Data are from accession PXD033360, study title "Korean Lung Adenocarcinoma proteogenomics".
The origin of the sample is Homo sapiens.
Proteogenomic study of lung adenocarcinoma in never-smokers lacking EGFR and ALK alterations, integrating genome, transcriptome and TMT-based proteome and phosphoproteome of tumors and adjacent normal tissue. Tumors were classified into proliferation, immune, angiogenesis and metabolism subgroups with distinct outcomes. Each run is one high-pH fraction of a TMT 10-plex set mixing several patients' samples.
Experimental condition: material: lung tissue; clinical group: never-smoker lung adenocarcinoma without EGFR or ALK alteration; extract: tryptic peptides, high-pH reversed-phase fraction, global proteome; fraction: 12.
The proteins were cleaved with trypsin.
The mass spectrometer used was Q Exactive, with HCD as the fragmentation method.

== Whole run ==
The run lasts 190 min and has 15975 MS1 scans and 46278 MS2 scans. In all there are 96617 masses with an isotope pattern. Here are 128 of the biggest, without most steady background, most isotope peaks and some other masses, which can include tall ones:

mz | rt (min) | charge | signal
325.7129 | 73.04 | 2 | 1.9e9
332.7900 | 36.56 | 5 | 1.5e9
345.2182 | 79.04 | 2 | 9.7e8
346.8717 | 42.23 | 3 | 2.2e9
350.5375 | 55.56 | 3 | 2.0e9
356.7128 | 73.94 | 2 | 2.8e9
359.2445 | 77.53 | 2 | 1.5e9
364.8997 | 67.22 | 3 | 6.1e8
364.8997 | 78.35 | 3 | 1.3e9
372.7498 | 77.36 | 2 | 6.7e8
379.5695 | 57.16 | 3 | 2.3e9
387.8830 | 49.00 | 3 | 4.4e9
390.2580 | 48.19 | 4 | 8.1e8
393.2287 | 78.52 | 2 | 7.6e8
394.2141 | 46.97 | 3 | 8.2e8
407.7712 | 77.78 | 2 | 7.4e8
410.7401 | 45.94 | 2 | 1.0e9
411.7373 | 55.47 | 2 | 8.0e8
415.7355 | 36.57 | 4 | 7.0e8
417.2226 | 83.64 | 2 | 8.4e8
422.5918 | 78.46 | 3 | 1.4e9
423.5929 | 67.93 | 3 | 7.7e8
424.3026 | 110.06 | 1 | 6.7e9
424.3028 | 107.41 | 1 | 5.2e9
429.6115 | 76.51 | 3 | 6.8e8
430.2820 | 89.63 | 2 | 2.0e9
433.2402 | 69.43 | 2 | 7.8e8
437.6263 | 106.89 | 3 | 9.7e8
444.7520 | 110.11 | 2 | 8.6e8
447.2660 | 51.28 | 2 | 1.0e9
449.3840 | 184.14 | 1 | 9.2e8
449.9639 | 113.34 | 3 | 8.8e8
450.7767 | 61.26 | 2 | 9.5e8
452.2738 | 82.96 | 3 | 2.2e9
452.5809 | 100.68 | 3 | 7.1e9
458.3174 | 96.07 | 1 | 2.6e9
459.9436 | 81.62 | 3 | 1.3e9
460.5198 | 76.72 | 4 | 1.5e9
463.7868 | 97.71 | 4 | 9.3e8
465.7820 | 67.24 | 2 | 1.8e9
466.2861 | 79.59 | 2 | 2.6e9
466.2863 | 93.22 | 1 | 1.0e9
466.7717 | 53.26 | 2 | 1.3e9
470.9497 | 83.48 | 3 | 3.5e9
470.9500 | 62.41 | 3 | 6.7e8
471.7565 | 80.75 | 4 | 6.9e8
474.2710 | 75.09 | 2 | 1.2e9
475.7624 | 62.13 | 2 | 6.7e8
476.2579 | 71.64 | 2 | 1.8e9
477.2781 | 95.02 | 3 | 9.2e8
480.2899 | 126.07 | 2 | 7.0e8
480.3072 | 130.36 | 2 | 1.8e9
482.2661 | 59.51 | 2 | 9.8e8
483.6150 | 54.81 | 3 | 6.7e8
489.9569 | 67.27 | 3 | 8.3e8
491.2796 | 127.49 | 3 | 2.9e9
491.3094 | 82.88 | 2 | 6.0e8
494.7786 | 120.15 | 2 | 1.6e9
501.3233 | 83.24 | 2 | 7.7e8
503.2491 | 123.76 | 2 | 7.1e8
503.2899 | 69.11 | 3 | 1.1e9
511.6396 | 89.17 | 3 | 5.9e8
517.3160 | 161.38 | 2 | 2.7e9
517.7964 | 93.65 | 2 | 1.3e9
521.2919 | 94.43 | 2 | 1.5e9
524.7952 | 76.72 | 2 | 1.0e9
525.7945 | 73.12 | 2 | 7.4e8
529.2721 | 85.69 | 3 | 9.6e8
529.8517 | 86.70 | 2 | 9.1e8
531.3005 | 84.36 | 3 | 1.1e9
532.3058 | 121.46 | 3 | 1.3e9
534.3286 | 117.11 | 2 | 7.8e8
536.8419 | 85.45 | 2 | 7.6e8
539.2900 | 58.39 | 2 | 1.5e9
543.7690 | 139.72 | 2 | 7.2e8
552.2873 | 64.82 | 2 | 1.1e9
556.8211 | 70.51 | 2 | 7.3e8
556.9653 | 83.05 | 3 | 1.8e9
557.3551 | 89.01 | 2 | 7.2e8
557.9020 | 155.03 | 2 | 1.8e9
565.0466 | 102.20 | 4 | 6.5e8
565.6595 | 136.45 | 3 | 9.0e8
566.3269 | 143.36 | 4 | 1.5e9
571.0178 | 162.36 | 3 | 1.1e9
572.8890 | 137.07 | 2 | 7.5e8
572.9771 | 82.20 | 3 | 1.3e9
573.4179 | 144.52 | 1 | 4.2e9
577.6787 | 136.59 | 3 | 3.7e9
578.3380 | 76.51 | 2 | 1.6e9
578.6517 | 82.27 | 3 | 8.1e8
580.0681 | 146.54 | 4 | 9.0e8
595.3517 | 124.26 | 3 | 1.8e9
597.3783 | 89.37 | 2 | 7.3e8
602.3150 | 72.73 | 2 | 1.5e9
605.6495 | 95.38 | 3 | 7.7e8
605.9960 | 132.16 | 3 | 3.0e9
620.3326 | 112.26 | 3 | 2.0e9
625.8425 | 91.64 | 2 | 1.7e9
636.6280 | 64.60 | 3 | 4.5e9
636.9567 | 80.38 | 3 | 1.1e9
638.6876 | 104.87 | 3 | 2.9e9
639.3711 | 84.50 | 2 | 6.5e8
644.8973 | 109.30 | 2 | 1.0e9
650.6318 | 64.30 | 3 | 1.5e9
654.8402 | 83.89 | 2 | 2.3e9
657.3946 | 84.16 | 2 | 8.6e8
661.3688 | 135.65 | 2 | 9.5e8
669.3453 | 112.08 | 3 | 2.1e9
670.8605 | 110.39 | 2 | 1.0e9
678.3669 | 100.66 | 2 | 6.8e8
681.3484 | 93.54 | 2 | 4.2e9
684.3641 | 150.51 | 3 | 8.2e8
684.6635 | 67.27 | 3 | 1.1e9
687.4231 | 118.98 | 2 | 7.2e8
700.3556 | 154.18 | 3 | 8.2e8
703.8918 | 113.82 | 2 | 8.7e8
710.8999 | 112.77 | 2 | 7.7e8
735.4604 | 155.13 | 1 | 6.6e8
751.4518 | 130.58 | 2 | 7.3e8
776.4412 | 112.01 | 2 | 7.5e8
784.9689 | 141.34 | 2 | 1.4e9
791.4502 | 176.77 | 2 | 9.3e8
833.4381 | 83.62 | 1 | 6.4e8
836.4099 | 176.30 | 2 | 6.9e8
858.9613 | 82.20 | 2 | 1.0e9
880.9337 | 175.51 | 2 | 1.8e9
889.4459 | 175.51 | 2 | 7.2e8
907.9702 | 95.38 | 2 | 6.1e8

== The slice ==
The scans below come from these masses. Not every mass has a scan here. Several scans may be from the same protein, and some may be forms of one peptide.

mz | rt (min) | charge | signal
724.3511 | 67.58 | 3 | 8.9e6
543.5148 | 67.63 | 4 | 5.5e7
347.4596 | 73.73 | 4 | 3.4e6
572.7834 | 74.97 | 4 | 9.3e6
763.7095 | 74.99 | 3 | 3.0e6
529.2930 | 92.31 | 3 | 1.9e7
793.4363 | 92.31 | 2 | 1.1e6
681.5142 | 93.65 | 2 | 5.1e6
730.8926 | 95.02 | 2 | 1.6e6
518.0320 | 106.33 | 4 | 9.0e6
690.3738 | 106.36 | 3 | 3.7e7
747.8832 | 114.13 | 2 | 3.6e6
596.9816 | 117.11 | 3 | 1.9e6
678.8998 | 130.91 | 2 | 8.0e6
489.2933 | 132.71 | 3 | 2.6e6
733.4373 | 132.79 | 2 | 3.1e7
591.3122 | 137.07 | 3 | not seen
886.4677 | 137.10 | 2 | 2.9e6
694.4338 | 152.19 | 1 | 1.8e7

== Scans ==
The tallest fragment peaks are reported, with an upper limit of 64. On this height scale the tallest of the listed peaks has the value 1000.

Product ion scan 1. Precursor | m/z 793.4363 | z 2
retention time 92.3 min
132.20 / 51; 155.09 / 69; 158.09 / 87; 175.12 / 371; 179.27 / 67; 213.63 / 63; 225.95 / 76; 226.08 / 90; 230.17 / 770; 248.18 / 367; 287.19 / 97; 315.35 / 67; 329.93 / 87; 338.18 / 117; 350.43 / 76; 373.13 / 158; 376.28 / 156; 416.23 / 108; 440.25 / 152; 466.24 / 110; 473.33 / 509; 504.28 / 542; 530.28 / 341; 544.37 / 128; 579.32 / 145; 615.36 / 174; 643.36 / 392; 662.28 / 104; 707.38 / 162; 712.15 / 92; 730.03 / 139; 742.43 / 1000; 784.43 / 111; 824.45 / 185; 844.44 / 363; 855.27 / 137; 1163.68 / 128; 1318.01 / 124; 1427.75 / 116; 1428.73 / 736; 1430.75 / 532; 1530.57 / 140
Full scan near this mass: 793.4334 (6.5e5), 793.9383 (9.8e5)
Candidates, best first:
- (tmt)-GENLVHQIQYR [0.99]
Source protein: Scavenger receptor cysteine-rich type 1 protein M130 (CD163, Q86VB7)
Ions assigned: 175.12 (y1 +R), 338.18 (y2 +Y), 466.24 (y3 +Q), 579.32 (y4 +I), 707.38 (y5 +Q), 844.44 (y6 +H), 287.19 (b1 +(tmt)-G), 416.23 (b2 +E), 530.28 (b3 +N), 643.36 (b4 +L), 742.43 (b5 +V), 440.25 (b6^2 +H), 504.28 (b7^2 +Q), 158.09 (y1-NH3), 615.36 (a4), 784.43 (p-H2O^2), 230.17 (cleaved tag)

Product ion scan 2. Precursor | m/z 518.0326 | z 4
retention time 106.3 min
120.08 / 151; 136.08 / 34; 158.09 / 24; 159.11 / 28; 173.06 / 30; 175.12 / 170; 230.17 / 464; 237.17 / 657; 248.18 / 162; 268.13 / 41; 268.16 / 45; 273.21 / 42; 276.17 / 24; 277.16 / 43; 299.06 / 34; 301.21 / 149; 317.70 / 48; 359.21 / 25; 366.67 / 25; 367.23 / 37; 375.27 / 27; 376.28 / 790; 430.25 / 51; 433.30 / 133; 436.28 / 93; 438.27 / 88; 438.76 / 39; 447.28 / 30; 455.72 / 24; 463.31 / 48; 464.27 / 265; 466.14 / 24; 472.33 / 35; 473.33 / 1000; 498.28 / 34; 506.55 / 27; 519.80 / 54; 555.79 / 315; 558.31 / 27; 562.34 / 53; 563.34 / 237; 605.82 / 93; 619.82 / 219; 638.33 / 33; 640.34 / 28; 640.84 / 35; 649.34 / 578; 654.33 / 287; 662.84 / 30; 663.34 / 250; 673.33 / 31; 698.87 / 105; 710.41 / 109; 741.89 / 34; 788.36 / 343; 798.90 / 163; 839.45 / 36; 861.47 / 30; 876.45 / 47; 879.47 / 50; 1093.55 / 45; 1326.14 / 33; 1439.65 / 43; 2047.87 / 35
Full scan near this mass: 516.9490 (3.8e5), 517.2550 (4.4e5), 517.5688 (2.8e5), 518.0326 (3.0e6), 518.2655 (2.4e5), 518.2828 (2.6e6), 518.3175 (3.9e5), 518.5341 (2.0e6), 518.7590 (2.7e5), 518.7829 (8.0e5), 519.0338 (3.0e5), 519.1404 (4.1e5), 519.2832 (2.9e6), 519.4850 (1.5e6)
Candidates, best first:
- (tmt)-AYVFERDQSVGDPK(tmt) [0.99]
Source protein: Lysosome membrane protein 2 (SCARB2, Q14108)
Ions assigned: 376.28 (y1 +K(tmt)), 473.33 (y2 +P), 237.17 (y2^2), 301.21 (b1 +(tmt)-A), 464.27 (b2 +Y), 563.34 (b3 +V), 710.41 (b4 +F), 839.45 (b5 +E), 498.28 (b6^2 +R), 555.79 (b7^2 +D), 619.82 (b8^2 +Q), 663.34 (b9^2 +S), 798.90 (b12^2 +VGD), 1093.55 (b7-NH3), 654.33 (b9-H2O^2), 273.21 (a1), 436.28 (a2), 173.06 (int(GD)), 120.08 (imm F), 136.08 (imm Y), 230.17 (cleaved tag)

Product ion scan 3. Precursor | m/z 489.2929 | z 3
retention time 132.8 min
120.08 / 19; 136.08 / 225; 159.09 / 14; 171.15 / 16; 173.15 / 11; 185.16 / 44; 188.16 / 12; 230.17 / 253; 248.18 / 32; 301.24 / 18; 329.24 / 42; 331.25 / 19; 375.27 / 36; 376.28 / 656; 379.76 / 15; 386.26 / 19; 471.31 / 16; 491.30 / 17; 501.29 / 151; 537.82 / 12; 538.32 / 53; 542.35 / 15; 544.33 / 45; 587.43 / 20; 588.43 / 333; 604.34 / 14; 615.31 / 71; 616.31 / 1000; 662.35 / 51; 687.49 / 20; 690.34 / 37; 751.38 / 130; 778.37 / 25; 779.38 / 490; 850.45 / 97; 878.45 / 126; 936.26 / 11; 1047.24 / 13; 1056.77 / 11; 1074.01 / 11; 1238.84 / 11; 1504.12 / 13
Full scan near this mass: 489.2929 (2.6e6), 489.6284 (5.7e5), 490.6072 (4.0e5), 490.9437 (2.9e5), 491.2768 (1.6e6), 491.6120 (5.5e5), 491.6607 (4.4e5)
Candidates, best first:
- (tmt)-VGDDYVVLK(tmt) [0.99]
Source protein: Matrix-remodeling-associated protein 5 (MXRA5, Q9NR99)
Ions assigned: 376.28 (y1 +K(tmt)), 588.43 (y3 +VL), 687.49 (y4 +V), 329.24 (b1 +(tmt)-V), 386.26 (b2 +G), 501.29 (b3 +D), 616.31 (b4 +D), 779.38 (b5 +Y), 878.45 (b6 +V), 301.24 (a1), 751.38 (a5), 850.45 (a6), 136.08 (imm Y), 230.17 (cleaved tag)

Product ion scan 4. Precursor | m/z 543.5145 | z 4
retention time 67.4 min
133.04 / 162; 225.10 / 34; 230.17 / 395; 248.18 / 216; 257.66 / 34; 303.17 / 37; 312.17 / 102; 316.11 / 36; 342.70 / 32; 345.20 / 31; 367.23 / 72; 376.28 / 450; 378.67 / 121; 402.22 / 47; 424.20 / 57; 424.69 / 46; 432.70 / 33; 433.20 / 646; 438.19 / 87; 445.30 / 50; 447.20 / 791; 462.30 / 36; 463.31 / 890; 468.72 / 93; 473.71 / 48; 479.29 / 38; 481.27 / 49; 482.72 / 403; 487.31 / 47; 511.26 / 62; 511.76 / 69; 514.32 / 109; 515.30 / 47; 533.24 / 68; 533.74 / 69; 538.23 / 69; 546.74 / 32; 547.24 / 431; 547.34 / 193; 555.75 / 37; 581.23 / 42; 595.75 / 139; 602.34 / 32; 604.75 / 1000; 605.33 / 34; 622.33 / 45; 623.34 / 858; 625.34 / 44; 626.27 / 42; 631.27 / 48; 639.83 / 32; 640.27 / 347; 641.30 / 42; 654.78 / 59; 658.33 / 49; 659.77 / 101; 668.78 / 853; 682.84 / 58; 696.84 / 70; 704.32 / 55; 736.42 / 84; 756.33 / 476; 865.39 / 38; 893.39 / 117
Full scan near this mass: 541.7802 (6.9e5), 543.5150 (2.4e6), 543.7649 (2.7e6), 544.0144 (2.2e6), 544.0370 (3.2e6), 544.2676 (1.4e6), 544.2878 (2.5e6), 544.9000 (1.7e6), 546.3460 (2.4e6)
Candidates, best first:
- (tmt)-HNC(cam)DHAEDAGVIC(cam)SK(tmt) [0.99]
Source protein: Scavenger receptor cysteine-rich type 1 protein M130 (CD163, Q86VB7)
Ions assigned: 376.28 (y1 +K(tmt)), 463.31 (y2 +S), 623.34 (y3 +C(cam)), 312.17 (y3^2), 736.42 (y4 +I), 639.83 (y10^2), 367.23 (b1 +(tmt)-H), 481.27 (b2 +N), 641.30 (b3 +C(cam)), 756.33 (b4 +D), 378.67 (b4^2), 893.39 (b5 +H), 447.20 (b5^2), 482.72 (b6^2 +A), 547.24 (b7^2 +E), 604.75 (b8^2 +D), 640.27 (b9^2 +A), 668.78 (b10^2 +G), 445.30 (y2-H2O), 605.33 (y3-H2O), 303.17 (y3-H2O^2), 438.19 (b5-H2O^2), 473.71 (b6-H2O^2), 538.23 (b7-H2O^2), 595.75 (b8-H2O^2), 631.27 (b9-H2O^2), 659.77 (b10-H2O^2), 865.39 (a5), 316.11 (int(AED)), 133.04 (imm C(cam)), 230.17 (cleaved tag)

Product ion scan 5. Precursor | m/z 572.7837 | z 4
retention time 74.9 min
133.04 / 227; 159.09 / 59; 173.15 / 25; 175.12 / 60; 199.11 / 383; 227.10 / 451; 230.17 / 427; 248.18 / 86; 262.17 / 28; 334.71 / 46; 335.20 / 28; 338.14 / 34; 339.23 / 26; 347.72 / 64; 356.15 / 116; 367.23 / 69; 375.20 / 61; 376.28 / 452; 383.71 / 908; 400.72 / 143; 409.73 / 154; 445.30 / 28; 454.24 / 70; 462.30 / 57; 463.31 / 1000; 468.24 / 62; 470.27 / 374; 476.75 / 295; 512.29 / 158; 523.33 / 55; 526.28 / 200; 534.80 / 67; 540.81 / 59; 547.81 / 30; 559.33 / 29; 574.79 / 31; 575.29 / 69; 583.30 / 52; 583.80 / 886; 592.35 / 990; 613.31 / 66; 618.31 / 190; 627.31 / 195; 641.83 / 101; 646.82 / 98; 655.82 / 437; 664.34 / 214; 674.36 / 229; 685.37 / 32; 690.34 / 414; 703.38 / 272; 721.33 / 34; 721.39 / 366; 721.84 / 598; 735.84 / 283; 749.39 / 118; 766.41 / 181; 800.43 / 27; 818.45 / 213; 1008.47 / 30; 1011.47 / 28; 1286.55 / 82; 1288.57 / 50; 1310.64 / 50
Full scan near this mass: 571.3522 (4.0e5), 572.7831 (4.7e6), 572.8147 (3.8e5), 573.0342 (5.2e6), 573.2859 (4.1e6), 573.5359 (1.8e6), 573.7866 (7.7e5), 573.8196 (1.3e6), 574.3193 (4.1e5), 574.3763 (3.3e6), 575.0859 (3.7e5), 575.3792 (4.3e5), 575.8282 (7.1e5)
Candidates, best first:
- (tmt)-HRQDWVDSGC(cam)PEESK(tmt) [0.99]
Source protein: Plexin domain-containing protein 2 (PLXDC2, Q6UX71)
Ions assigned: 376.28 (y1 +K(tmt)), 463.31 (y2 +S), 592.35 (y3 +E), 721.39 (y4 +E), 818.45 (y5 +P), 409.73 (y5^2), 367.23 (b1 +(tmt)-H), 523.33 (b2 +R), 262.17 (b2^2), 766.41 (b4 +QD), 383.71 (b4^2), 476.75 (b5^2 +W), 526.28 (b6^2 +V), 583.80 (b7^2 +D), 627.31 (b8^2 +S), 1310.64 (b9 +G), 655.82 (b9^2), 735.84 (b10^2 +C(cam)), 445.30 (y2-H2O), 703.38 (y4-H2O), 800.43 (y5-H2O), 400.72 (y5-H2O^2), 749.39 (b4-NH3), 375.20 (b4-NH3^2), 468.24 (b5-NH3^2), 574.79 (b7-H2O^2), 575.29 (b7-NH3^2), 618.31 (b8-H2O^2), 646.82 (b9-H2O^2), 339.23 (a1), 199.11 (int(PE-CO)), 227.10 (int(PE)), 338.14 (int(PEE-H2O)), 356.15 (int(PEE)), 133.04 (imm C(cam)), 159.09 (imm W), 230.17 (cleaved tag)

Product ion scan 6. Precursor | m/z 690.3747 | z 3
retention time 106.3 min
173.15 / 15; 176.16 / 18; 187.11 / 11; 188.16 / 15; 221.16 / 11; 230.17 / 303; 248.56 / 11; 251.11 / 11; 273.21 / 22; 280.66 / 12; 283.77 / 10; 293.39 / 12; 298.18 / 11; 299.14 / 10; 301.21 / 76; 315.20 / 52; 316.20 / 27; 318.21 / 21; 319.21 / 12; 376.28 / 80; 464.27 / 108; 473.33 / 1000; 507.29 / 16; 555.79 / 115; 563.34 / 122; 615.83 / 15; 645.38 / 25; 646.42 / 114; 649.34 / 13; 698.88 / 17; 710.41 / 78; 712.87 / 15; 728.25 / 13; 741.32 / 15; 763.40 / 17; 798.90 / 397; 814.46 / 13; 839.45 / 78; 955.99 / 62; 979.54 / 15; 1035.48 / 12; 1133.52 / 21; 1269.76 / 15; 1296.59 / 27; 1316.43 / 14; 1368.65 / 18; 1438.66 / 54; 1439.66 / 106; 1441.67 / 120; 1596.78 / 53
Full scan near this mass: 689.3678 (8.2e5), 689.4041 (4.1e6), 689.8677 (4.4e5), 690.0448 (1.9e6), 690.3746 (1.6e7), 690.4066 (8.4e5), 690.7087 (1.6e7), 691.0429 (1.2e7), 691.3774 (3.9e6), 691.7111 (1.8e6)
The same neutral mass as scan 2, at another charge and at about the same time. Shared peaks include scan 2's b2, b3, b4, b5, b7^2, b12^2, y1 and y2.
Candidates, best first:
- (tmt)-AYVFERDQSVGDPK(tmt) [0.99]
Source protein: Lysosome membrane protein 2 (SCARB2, Q14108)
Ions assigned: 376.28 (y1 +K(tmt)), 473.33 (y2 +P), 645.38 (y4 +GD), 615.83 (y9^2), 301.21 (b1 +(tmt)-A), 464.27 (b2 +Y), 563.34 (b3 +V), 710.41 (b4 +F), 839.45 (b5 +E), 555.79 (b7^2 +RD), 712.87 (b10^2 +QSV), 1596.78 (b12 +GD), 798.90 (b12^2), 273.21 (a1), 187.11 (int(SV)), 230.17 (cleaved tag)

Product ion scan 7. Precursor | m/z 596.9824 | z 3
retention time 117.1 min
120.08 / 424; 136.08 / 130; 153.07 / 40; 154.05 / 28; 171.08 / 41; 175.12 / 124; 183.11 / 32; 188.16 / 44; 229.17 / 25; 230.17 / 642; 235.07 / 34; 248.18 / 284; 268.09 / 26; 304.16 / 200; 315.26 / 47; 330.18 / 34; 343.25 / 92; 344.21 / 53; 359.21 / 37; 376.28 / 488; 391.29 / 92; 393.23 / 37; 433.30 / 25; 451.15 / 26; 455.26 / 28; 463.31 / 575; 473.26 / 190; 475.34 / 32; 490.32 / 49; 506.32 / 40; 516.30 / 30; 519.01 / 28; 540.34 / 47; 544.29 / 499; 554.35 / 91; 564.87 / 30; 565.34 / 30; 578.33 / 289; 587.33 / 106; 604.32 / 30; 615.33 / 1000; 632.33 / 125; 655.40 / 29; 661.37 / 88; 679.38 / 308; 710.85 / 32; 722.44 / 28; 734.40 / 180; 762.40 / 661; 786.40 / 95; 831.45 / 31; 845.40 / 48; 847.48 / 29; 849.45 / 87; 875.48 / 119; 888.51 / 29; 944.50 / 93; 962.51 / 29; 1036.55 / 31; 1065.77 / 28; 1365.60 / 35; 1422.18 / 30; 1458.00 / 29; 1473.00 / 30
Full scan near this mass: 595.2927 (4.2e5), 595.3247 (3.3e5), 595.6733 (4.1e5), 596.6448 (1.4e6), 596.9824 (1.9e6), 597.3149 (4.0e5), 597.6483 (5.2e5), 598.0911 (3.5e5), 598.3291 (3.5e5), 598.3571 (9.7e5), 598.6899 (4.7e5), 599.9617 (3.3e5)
Candidates, best first:
- (tmt)-NEAAFLSM(ox)TDSK(tmt) picked at isotope +1 [0.99]
Source protein: Pulmonary surfactant-associated protein D (SFTPD, P35247)
Ions assigned: 376.28 (y1 +K(tmt)), 463.31 (y2 +S), 578.33 (y3 +D), 679.38 (y4 +T), 344.21 (b1 +(tmt)-N), 473.26 (b2 +E), 544.29 (b3 +A), 615.33 (b4 +A), 762.40 (b5 +F), 875.48 (b6 +L), 962.51 (b7 +S), 661.37 (y4-H2O), 849.45 (y6-CH4SO), 944.50 (b7-H2O), 516.30 (a3), 587.33 (a4), 734.40 (a5), 235.07 (int(SM(ox))), 451.15 (int(SM(ox)TD)), 120.08 (imm F), 230.17 (cleaved tag)

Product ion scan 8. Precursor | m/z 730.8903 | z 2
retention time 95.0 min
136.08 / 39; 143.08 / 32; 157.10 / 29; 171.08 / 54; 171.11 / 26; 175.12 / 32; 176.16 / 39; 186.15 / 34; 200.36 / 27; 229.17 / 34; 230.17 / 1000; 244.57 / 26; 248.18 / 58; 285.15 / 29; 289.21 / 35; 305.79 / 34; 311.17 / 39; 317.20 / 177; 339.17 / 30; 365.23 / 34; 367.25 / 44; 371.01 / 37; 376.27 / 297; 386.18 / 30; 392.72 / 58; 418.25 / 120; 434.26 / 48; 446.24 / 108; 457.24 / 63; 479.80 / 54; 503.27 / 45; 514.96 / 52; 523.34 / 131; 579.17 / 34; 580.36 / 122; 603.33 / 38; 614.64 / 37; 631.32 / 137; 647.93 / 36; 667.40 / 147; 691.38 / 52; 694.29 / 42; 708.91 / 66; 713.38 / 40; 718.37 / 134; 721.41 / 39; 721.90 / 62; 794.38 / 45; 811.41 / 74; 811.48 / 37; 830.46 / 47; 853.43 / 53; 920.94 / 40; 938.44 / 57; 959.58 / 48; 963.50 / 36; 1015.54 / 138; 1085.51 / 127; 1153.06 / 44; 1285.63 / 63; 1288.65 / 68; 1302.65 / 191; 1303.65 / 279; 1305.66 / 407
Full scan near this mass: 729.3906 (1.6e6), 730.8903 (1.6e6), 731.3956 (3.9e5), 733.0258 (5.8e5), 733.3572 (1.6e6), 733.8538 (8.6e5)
Candidates, best first:
- (tmt)-SEGQYSGFK(tmt) [0.99]
Source protein: P2X purinoceptor 7 (P2RX7, Q99572)
Ions assigned: 376.27 (y1 +K(tmt)), 523.34 (y2 +F), 580.36 (y3 +G), 667.40 (y4 +S), 830.46 (y5 +Y), 1015.54 (y7 +GQ), 317.20 (b1 +(tmt)-S), 446.24 (b2 +E), 503.27 (b3 +G), 631.32 (b4 +Q), 794.38 (b5 +Y), 938.44 (b7 +SG), 1085.51 (b8 +F), 289.21 (a1), 418.25 (a2), 603.33 (a4), 136.08 (imm Y), 230.17 (cleaved tag)

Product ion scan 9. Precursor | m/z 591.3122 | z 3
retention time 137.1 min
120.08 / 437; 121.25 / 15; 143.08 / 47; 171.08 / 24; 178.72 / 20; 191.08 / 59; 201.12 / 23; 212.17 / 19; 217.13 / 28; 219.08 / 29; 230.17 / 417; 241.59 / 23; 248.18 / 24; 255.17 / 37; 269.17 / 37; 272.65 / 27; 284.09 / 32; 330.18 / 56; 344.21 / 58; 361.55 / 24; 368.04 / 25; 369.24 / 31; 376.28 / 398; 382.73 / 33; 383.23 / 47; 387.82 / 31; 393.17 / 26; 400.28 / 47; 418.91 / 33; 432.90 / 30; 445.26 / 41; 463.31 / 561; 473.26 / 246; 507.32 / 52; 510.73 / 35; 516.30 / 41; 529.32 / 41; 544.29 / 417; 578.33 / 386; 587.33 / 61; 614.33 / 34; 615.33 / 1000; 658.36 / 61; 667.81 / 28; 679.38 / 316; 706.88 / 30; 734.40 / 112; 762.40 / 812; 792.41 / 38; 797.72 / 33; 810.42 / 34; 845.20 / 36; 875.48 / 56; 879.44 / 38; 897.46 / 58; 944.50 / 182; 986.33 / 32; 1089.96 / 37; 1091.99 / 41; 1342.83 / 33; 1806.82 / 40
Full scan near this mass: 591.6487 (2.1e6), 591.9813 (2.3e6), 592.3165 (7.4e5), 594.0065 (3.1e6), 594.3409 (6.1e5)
Candidates, best first:
- (tmt)-NEAAFLSMTDSK(tmt) [0.99]
Source protein: Pulmonary surfactant-associated protein D (SFTPD, P35247)
Ions assigned: 376.28 (y1 +K(tmt)), 463.31 (y2 +S), 578.33 (y3 +D), 679.38 (y4 +T), 810.42 (y5 +M), 897.46 (y6 +S), 344.21 (b1 +(tmt)-N), 473.26 (b2 +E), 544.29 (b3 +A), 615.33 (b4 +A), 762.40 (b5 +F), 875.48 (b6 +L), 792.41 (y5-H2O), 879.44 (y6-H2O), 944.50 (b7-H2O), 445.26 (a2), 516.30 (a3), 587.33 (a4), 734.40 (a5), 143.08 (int(AA)), 191.08 (int(SM-CO)), 201.12 (int(LS)), 219.08 (int(SM)), 120.08 (imm F), 230.17 (cleaved tag)

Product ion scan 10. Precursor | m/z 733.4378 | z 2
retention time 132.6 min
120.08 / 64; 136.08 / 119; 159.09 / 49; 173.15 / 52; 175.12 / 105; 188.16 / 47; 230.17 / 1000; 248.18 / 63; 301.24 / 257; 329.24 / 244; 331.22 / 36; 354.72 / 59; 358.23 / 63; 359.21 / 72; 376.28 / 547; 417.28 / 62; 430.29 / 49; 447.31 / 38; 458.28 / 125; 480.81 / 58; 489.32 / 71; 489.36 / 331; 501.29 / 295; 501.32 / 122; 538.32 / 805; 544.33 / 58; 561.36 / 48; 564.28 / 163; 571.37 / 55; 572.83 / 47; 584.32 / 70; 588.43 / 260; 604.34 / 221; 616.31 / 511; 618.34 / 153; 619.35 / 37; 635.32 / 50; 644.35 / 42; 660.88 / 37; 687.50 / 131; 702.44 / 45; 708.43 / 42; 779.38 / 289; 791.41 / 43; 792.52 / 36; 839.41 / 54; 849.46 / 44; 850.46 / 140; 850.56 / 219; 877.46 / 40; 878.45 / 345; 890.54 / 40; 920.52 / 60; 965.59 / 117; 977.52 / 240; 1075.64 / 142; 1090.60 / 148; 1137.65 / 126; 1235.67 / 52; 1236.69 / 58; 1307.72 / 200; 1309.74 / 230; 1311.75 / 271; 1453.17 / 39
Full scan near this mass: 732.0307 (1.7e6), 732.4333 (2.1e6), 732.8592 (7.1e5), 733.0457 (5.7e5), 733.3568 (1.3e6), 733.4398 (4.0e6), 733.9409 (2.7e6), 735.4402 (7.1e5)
The same neutral mass as scan 3, in a different charge state and at about the same time. Shared peaks include scan 3's b1, b3, b4, b5, b6, y1, y3 and y4.
Candidates, best first:
- (tmt)-VGDDYVVLK(tmt) [0.99]
Source protein: Matrix-remodeling-associated protein 5 (MXRA5, Q9NR99)
Ions assigned: 376.28 (y1 +K(tmt)), 489.36 (y2 +L), 588.43 (y3 +V), 687.50 (y4 +V), 850.56 (y5 +Y), 965.59 (y6 +D), 1137.65 (y8 +GD), 329.24 (b1 +(tmt)-V), 501.29 (b3 +GD), 616.31 (b4 +D), 779.38 (b5 +Y), 878.45 (b6 +V), 977.52 (b7 +V), 1090.60 (b8 +L), 301.24 (a1), 850.46 (a6), 136.08 (imm Y), 230.17 (cleaved tag)

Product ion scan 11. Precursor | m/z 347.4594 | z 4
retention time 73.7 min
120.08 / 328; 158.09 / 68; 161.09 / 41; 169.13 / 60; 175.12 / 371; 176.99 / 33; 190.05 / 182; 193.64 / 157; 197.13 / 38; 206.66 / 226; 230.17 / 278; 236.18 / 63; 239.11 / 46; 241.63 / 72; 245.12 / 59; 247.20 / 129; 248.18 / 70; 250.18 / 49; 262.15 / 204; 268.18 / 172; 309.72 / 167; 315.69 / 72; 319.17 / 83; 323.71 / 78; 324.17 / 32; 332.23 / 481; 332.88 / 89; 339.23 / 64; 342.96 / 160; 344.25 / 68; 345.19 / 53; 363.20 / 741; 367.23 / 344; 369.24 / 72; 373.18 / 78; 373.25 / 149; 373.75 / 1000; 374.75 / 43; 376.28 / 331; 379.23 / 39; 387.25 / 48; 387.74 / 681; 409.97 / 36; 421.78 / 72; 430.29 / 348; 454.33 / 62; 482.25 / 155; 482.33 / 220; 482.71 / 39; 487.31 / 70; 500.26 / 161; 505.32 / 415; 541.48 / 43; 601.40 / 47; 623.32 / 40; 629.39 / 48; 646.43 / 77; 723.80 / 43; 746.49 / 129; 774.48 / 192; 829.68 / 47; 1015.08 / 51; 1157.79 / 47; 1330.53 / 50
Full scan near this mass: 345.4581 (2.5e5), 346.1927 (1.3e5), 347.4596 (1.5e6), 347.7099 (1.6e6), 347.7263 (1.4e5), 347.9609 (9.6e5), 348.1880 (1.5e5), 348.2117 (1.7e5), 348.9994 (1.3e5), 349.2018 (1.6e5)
Candidates, best first:
- (tmt)-RIFQIHTSR [0.99]
Source protein: 26S proteasome regulatory subunit 4 (PSMC1, P62191)
Ions assigned: 175.12 (y1 +R), 262.15 (y2 +S), 363.20 (y3 +T), 500.26 (y4 +H), 193.64 (b1^2 +(tmt)-R), 250.18 (b2^2 +I), 646.43 (b3 +F), 323.71 (b3^2), 774.48 (b4 +Q), 387.74 (b4^2), 158.09 (y1-NH3), 245.12 (y2-NH3), 345.19 (y3-H2O), 482.25 (y4-H2O), 241.63 (y4-H2O^2), 482.33 (b2-NH3), 629.39 (b3-NH3), 379.23 (b4-NH3^2), 746.49 (a4), 342.96 (p-H2O^4), 120.08 (imm F), 230.17 (cleaved tag)

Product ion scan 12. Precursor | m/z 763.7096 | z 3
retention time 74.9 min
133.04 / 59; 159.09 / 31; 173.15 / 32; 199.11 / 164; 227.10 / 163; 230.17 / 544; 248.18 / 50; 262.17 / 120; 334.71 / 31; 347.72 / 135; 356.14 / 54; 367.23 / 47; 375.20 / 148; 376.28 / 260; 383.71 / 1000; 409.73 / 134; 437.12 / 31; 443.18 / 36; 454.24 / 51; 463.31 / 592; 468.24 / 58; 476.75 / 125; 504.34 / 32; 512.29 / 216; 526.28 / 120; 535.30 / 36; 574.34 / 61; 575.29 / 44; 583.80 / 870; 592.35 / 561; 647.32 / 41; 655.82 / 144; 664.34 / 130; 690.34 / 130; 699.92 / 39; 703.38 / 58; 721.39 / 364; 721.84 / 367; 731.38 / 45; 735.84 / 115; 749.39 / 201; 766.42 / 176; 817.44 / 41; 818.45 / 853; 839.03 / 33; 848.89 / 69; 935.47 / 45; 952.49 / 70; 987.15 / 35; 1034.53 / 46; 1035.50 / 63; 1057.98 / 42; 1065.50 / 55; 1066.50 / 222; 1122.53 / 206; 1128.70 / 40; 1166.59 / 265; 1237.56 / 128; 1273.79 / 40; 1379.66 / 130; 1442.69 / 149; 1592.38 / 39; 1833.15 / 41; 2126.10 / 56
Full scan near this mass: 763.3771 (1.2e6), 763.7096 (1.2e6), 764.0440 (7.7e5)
Candidates, best first:
- (tmt)-HRQDWVDSGC(cam)PEESK(tmt) picked at isotope +1 [0.99]
Source protein: Plexin domain-containing protein 2 (PLXDC2, Q6UX71)
Ions assigned: 376.28 (y1 +K(tmt)), 463.31 (y2 +S), 592.35 (y3 +E), 721.39 (y4 +E), 818.45 (y5 +P), 409.73 (y5^2), 1035.50 (y7 +GC(cam)), 1122.53 (y8 +S), 1237.56 (y9 +D), 367.23 (b1 +(tmt)-H), 262.17 (b2^2 +R), 766.42 (b4 +QD), 383.71 (b4^2), 952.49 (b5 +W), 476.75 (b5^2), 526.28 (b6^2 +V), 1166.59 (b7 +D), 583.80 (b7^2), 655.82 (b9^2 +SG), 735.84 (b10^2 +C(cam)), 848.89 (b12^2 +PE), 574.34 (y3-H2O), 703.38 (y4-H2O), 749.39 (b4-NH3), 375.20 (b4-NH3^2), 935.47 (b5-NH3), 468.24 (b5-NH3^2), 1034.53 (b6-NH3), 575.29 (b7-NH3^2), 199.11 (int(PE-CO)), 227.10 (int(PE)), 356.14 (int(PEE)), 443.18 (int(PEES)), 133.04 (imm C(cam)), 159.09 (imm W), 230.17 (cleaved tag)

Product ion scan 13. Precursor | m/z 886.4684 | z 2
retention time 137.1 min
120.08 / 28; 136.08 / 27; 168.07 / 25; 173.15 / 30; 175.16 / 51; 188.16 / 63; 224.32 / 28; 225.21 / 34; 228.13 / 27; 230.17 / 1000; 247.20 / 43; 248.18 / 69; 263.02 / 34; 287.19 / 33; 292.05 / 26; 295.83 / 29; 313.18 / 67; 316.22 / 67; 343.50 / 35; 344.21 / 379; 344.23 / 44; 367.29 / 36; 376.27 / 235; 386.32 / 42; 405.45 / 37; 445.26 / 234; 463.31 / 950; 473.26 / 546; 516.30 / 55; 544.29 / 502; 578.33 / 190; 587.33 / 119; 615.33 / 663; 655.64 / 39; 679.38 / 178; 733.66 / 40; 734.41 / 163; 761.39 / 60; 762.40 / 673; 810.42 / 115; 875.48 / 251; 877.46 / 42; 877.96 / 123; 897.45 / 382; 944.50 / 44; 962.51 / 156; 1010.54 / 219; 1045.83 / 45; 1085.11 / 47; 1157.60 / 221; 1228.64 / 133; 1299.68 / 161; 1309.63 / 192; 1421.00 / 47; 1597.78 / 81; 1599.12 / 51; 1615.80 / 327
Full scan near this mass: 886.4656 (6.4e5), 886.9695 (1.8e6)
Same neutral mass as scan 9, in a different charge state and at about the same time. Recurring here: scan 9's b5, b6, y1, y2, y3, y4, y5 and y6.
Candidates, best first:
- (tmt)-NEAAFLSMTDSK(tmt) [0.99]
Source protein: Pulmonary surfactant-associated protein D (SFTPD, P35247)
Ions assigned: 376.27 (y1 +K(tmt)), 463.31 (y2 +S), 578.33 (y3 +D), 679.38 (y4 +T), 810.42 (y5 +M), 897.45 (y6 +S), 1010.54 (y7 +L), 1157.60 (y8 +F), 1228.64 (y9 +A), 1299.68 (y10 +A), 344.21 (b1 +(tmt)-N), 473.26 (b2 +E), 544.29 (b3 +A), 615.33 (b4 +A), 762.40 (b5 +F), 875.48 (b6 +L), 962.51 (b7 +S), 1309.63 (b10 +MTD), 944.50 (b7-H2O), 316.22 (a1), 445.26 (a2), 516.30 (a3), 587.33 (a4), 734.41 (a5), 877.46 (p-H2O^2), 877.96 (p-NH3^2), 120.08 (imm F), 230.17 (cleaved tag)

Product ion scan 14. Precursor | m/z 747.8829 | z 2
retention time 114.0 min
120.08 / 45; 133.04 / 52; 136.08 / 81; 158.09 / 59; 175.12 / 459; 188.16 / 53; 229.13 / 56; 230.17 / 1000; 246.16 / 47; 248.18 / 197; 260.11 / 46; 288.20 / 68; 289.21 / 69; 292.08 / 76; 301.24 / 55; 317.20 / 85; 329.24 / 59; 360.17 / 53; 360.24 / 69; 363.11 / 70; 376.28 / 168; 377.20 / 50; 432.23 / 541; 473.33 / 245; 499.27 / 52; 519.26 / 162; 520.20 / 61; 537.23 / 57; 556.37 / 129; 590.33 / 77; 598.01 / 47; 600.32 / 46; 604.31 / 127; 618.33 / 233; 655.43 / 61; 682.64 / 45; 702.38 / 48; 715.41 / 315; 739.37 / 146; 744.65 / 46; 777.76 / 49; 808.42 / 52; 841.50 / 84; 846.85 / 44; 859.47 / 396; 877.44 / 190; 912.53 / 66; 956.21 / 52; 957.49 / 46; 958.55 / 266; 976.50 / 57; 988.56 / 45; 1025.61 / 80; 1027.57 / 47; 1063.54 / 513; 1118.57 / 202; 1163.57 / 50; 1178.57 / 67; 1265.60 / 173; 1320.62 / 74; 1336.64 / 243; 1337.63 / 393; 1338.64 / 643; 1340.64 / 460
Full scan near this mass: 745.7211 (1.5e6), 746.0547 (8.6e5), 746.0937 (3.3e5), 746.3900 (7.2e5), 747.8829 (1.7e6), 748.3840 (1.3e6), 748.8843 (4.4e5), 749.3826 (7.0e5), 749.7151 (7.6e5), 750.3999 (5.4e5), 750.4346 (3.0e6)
Candidates, best first:
- (tmt)-SDSVQLVC(cam)MAR [0.99]
Source protein: Matrix-remodeling-associated protein 5 (MXRA5, Q9NR99)
Ions assigned: 175.12 (y1 +R), 246.16 (y2 +A), 377.20 (y3 +M), 537.23 (y4 +C(cam)), 877.44 (y7 +QLV), 976.50 (y8 +V), 1063.54 (y9 +S), 1178.57 (y10 +D), 317.20 (b1 +(tmt)-S), 432.23 (b2 +D), 519.26 (b3 +S), 618.33 (b4 +V), 859.47 (b6 +QL), 958.55 (b7 +V), 1118.57 (b8 +C(cam)), 158.09 (y1-NH3), 229.13 (y2-NH3), 360.17 (y3-NH3), 520.20 (y4-NH3), 600.32 (b4-H2O), 289.21 (a1), 590.33 (a4), 739.37 (p-NH3^2), 363.11 (int(C(cam)MA)), 133.04 (imm C(cam)), 230.17 (cleaved tag)

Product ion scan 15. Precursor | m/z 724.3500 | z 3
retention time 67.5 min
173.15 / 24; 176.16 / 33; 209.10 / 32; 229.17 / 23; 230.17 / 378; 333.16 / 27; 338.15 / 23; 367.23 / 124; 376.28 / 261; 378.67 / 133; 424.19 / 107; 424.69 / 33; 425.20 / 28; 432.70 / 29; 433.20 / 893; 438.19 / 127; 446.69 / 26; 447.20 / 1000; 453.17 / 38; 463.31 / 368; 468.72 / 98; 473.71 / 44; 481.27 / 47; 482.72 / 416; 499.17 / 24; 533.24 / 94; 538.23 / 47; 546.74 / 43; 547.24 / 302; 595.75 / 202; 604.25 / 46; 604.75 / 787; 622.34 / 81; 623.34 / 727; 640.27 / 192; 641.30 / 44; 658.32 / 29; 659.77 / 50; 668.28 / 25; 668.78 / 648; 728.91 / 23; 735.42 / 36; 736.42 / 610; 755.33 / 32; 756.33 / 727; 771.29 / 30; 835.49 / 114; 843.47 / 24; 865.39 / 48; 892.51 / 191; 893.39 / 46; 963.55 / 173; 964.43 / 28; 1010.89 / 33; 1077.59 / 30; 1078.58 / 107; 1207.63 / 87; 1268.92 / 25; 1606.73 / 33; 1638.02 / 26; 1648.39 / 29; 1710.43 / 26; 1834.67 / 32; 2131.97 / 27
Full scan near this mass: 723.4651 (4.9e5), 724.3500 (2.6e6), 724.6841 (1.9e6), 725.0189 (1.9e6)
Same neutral mass as scan 4, in a different charge state and at about the same time. Shared peaks include scan 4's b7^2, b8^2, b9^2, b10^2, y1, y2, y3 and y4.
Candidates, best first:
- (tmt)-HNC(cam)DHAEDAGVIC(cam)SK(tmt) [0.99]
Source protein: Scavenger receptor cysteine-rich type 1 protein M130 (CD163, Q86VB7)
Ions assigned: 376.28 (y1 +K(tmt)), 463.31 (y2 +S), 623.34 (y3 +C(cam)), 736.42 (y4 +I), 835.49 (y5 +V), 892.51 (y6 +G), 963.55 (y7 +A), 1078.58 (y8 +D), 1207.63 (y9 +E), 367.23 (b1 +(tmt)-H), 481.27 (b2 +N), 641.30 (b3 +C(cam)), 756.33 (b4 +D), 378.67 (b4^2), 893.39 (b5 +H), 447.20 (b5^2), 964.43 (b6 +A), 482.72 (b6^2), 547.24 (b7^2 +E), 604.75 (b8^2 +D), 640.27 (b9^2 +A), 668.78 (b10^2 +G), 438.19 (b5-H2O^2), 473.71 (b6-H2O^2), 538.23 (b7-H2O^2), 595.75 (b8-H2O^2), 659.77 (b10-H2O^2), 865.39 (a5), 209.10 (int(HA)), 338.15 (int(HAE)), 453.17 (int(DHAE)), 230.17 (cleaved tag)

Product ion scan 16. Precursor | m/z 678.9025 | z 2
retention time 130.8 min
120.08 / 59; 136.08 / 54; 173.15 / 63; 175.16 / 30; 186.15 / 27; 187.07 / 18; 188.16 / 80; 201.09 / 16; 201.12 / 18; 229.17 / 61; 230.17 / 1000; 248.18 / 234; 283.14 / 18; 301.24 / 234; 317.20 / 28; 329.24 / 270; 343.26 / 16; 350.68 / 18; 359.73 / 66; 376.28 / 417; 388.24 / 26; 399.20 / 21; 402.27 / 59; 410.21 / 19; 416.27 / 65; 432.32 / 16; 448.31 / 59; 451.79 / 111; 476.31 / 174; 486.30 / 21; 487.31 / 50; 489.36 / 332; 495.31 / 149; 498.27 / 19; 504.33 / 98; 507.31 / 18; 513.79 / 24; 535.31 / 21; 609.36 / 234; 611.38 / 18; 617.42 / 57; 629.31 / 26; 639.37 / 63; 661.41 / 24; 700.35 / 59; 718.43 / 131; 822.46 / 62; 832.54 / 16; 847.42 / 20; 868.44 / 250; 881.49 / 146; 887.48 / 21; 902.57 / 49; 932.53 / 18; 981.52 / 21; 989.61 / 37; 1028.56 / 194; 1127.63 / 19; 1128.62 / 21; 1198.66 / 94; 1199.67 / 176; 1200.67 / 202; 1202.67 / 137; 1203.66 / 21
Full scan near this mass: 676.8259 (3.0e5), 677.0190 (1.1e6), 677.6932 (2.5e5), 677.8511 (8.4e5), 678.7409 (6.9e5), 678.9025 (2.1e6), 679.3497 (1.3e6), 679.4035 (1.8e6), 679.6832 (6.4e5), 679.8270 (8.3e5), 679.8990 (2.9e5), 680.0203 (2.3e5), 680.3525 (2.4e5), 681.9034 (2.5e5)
Candidates, best first:
- (tmt)-VFYGGDLK(tmt) [0.99]
Source protein: Matrix-remodeling-associated protein 5 (MXRA5, Q9NR99)
Ions assigned: 376.28 (y1 +K(tmt)), 489.36 (y2 +L), 661.41 (y4 +GD), 718.43 (y5 +G), 881.49 (y6 +Y), 1028.56 (y7 +F), 329.24 (b1 +(tmt)-V), 476.31 (b2 +F), 639.37 (b3 +Y), 868.44 (b6 +GGD), 981.52 (b7 +L), 301.24 (a1), 448.31 (a2), 611.38 (a3), 120.08 (imm F), 136.08 (imm Y), 230.17 (cleaved tag)

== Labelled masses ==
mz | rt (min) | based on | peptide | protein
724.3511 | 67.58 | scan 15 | (tmt)-HNC(cam)DHAEDAGVIC(cam)SK(tmt) | CD163
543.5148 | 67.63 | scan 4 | (tmt)-HNC(cam)DHAEDAGVIC(cam)SK(tmt) | CD163
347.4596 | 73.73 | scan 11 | (tmt)-RIFQIHTSR | PSMC1
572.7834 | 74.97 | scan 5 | (tmt)-HRQDWVDSGC(cam)PEESK(tmt) | PLXDC2
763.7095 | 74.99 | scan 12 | (tmt)-HRQDWVDSGC(cam)PEESK(tmt) picked at isotope +1 | PLXDC2
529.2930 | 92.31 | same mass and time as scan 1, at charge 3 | (tmt)-GENLVHQIQYR | CD163
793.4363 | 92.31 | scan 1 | (tmt)-GENLVHQIQYR | CD163
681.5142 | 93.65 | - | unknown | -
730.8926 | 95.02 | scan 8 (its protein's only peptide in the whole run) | (tmt)-SEGQYSGFK(tmt) | P2RX7 (rests on one peptide)
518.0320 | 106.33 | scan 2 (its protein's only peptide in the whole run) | (tmt)-AYVFERDQSVGDPK(tmt) | SCARB2 (rests on one peptide)
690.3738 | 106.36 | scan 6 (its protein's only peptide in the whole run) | (tmt)-AYVFERDQSVGDPK(tmt) | SCARB2 (rests on one peptide)
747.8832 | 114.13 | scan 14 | (tmt)-SDSVQLVC(cam)MAR | MXRA5
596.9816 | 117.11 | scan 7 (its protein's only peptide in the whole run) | (tmt)-NEAAFLSM(ox)TDSK(tmt) picked at isotope +1 | SFTPD (rests on one peptide)
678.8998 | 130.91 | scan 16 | (tmt)-VFYGGDLK(tmt) | MXRA5
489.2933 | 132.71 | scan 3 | (tmt)-VGDDYVVLK(tmt) | MXRA5
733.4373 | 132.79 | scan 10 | (tmt)-VGDDYVVLK(tmt) | MXRA5
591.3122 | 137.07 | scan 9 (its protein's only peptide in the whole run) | (tmt)-NEAAFLSMTDSK(tmt) | SFTPD (rests on one peptide)
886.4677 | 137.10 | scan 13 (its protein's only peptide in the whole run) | (tmt)-NEAAFLSMTDSK(tmt) | SFTPD (rests on one peptide)
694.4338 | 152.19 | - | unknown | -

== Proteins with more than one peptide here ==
- Scans 1, 4 and 15: 2 peptides of Scavenger receptor cysteine-rich type 1 protein M130 (CD163, Q86VB7). These scans cover residues 246-260 and 1087-1097 of its 1156 residues.
- Scans 3, 10, 14 and 16: 3 peptides of Matrix-remodeling-associated protein 5 (MXRA5, Q9NR99). These scans cover residues 2227-2235, 2255-2262 and 2511-2521 of its 2828 residues.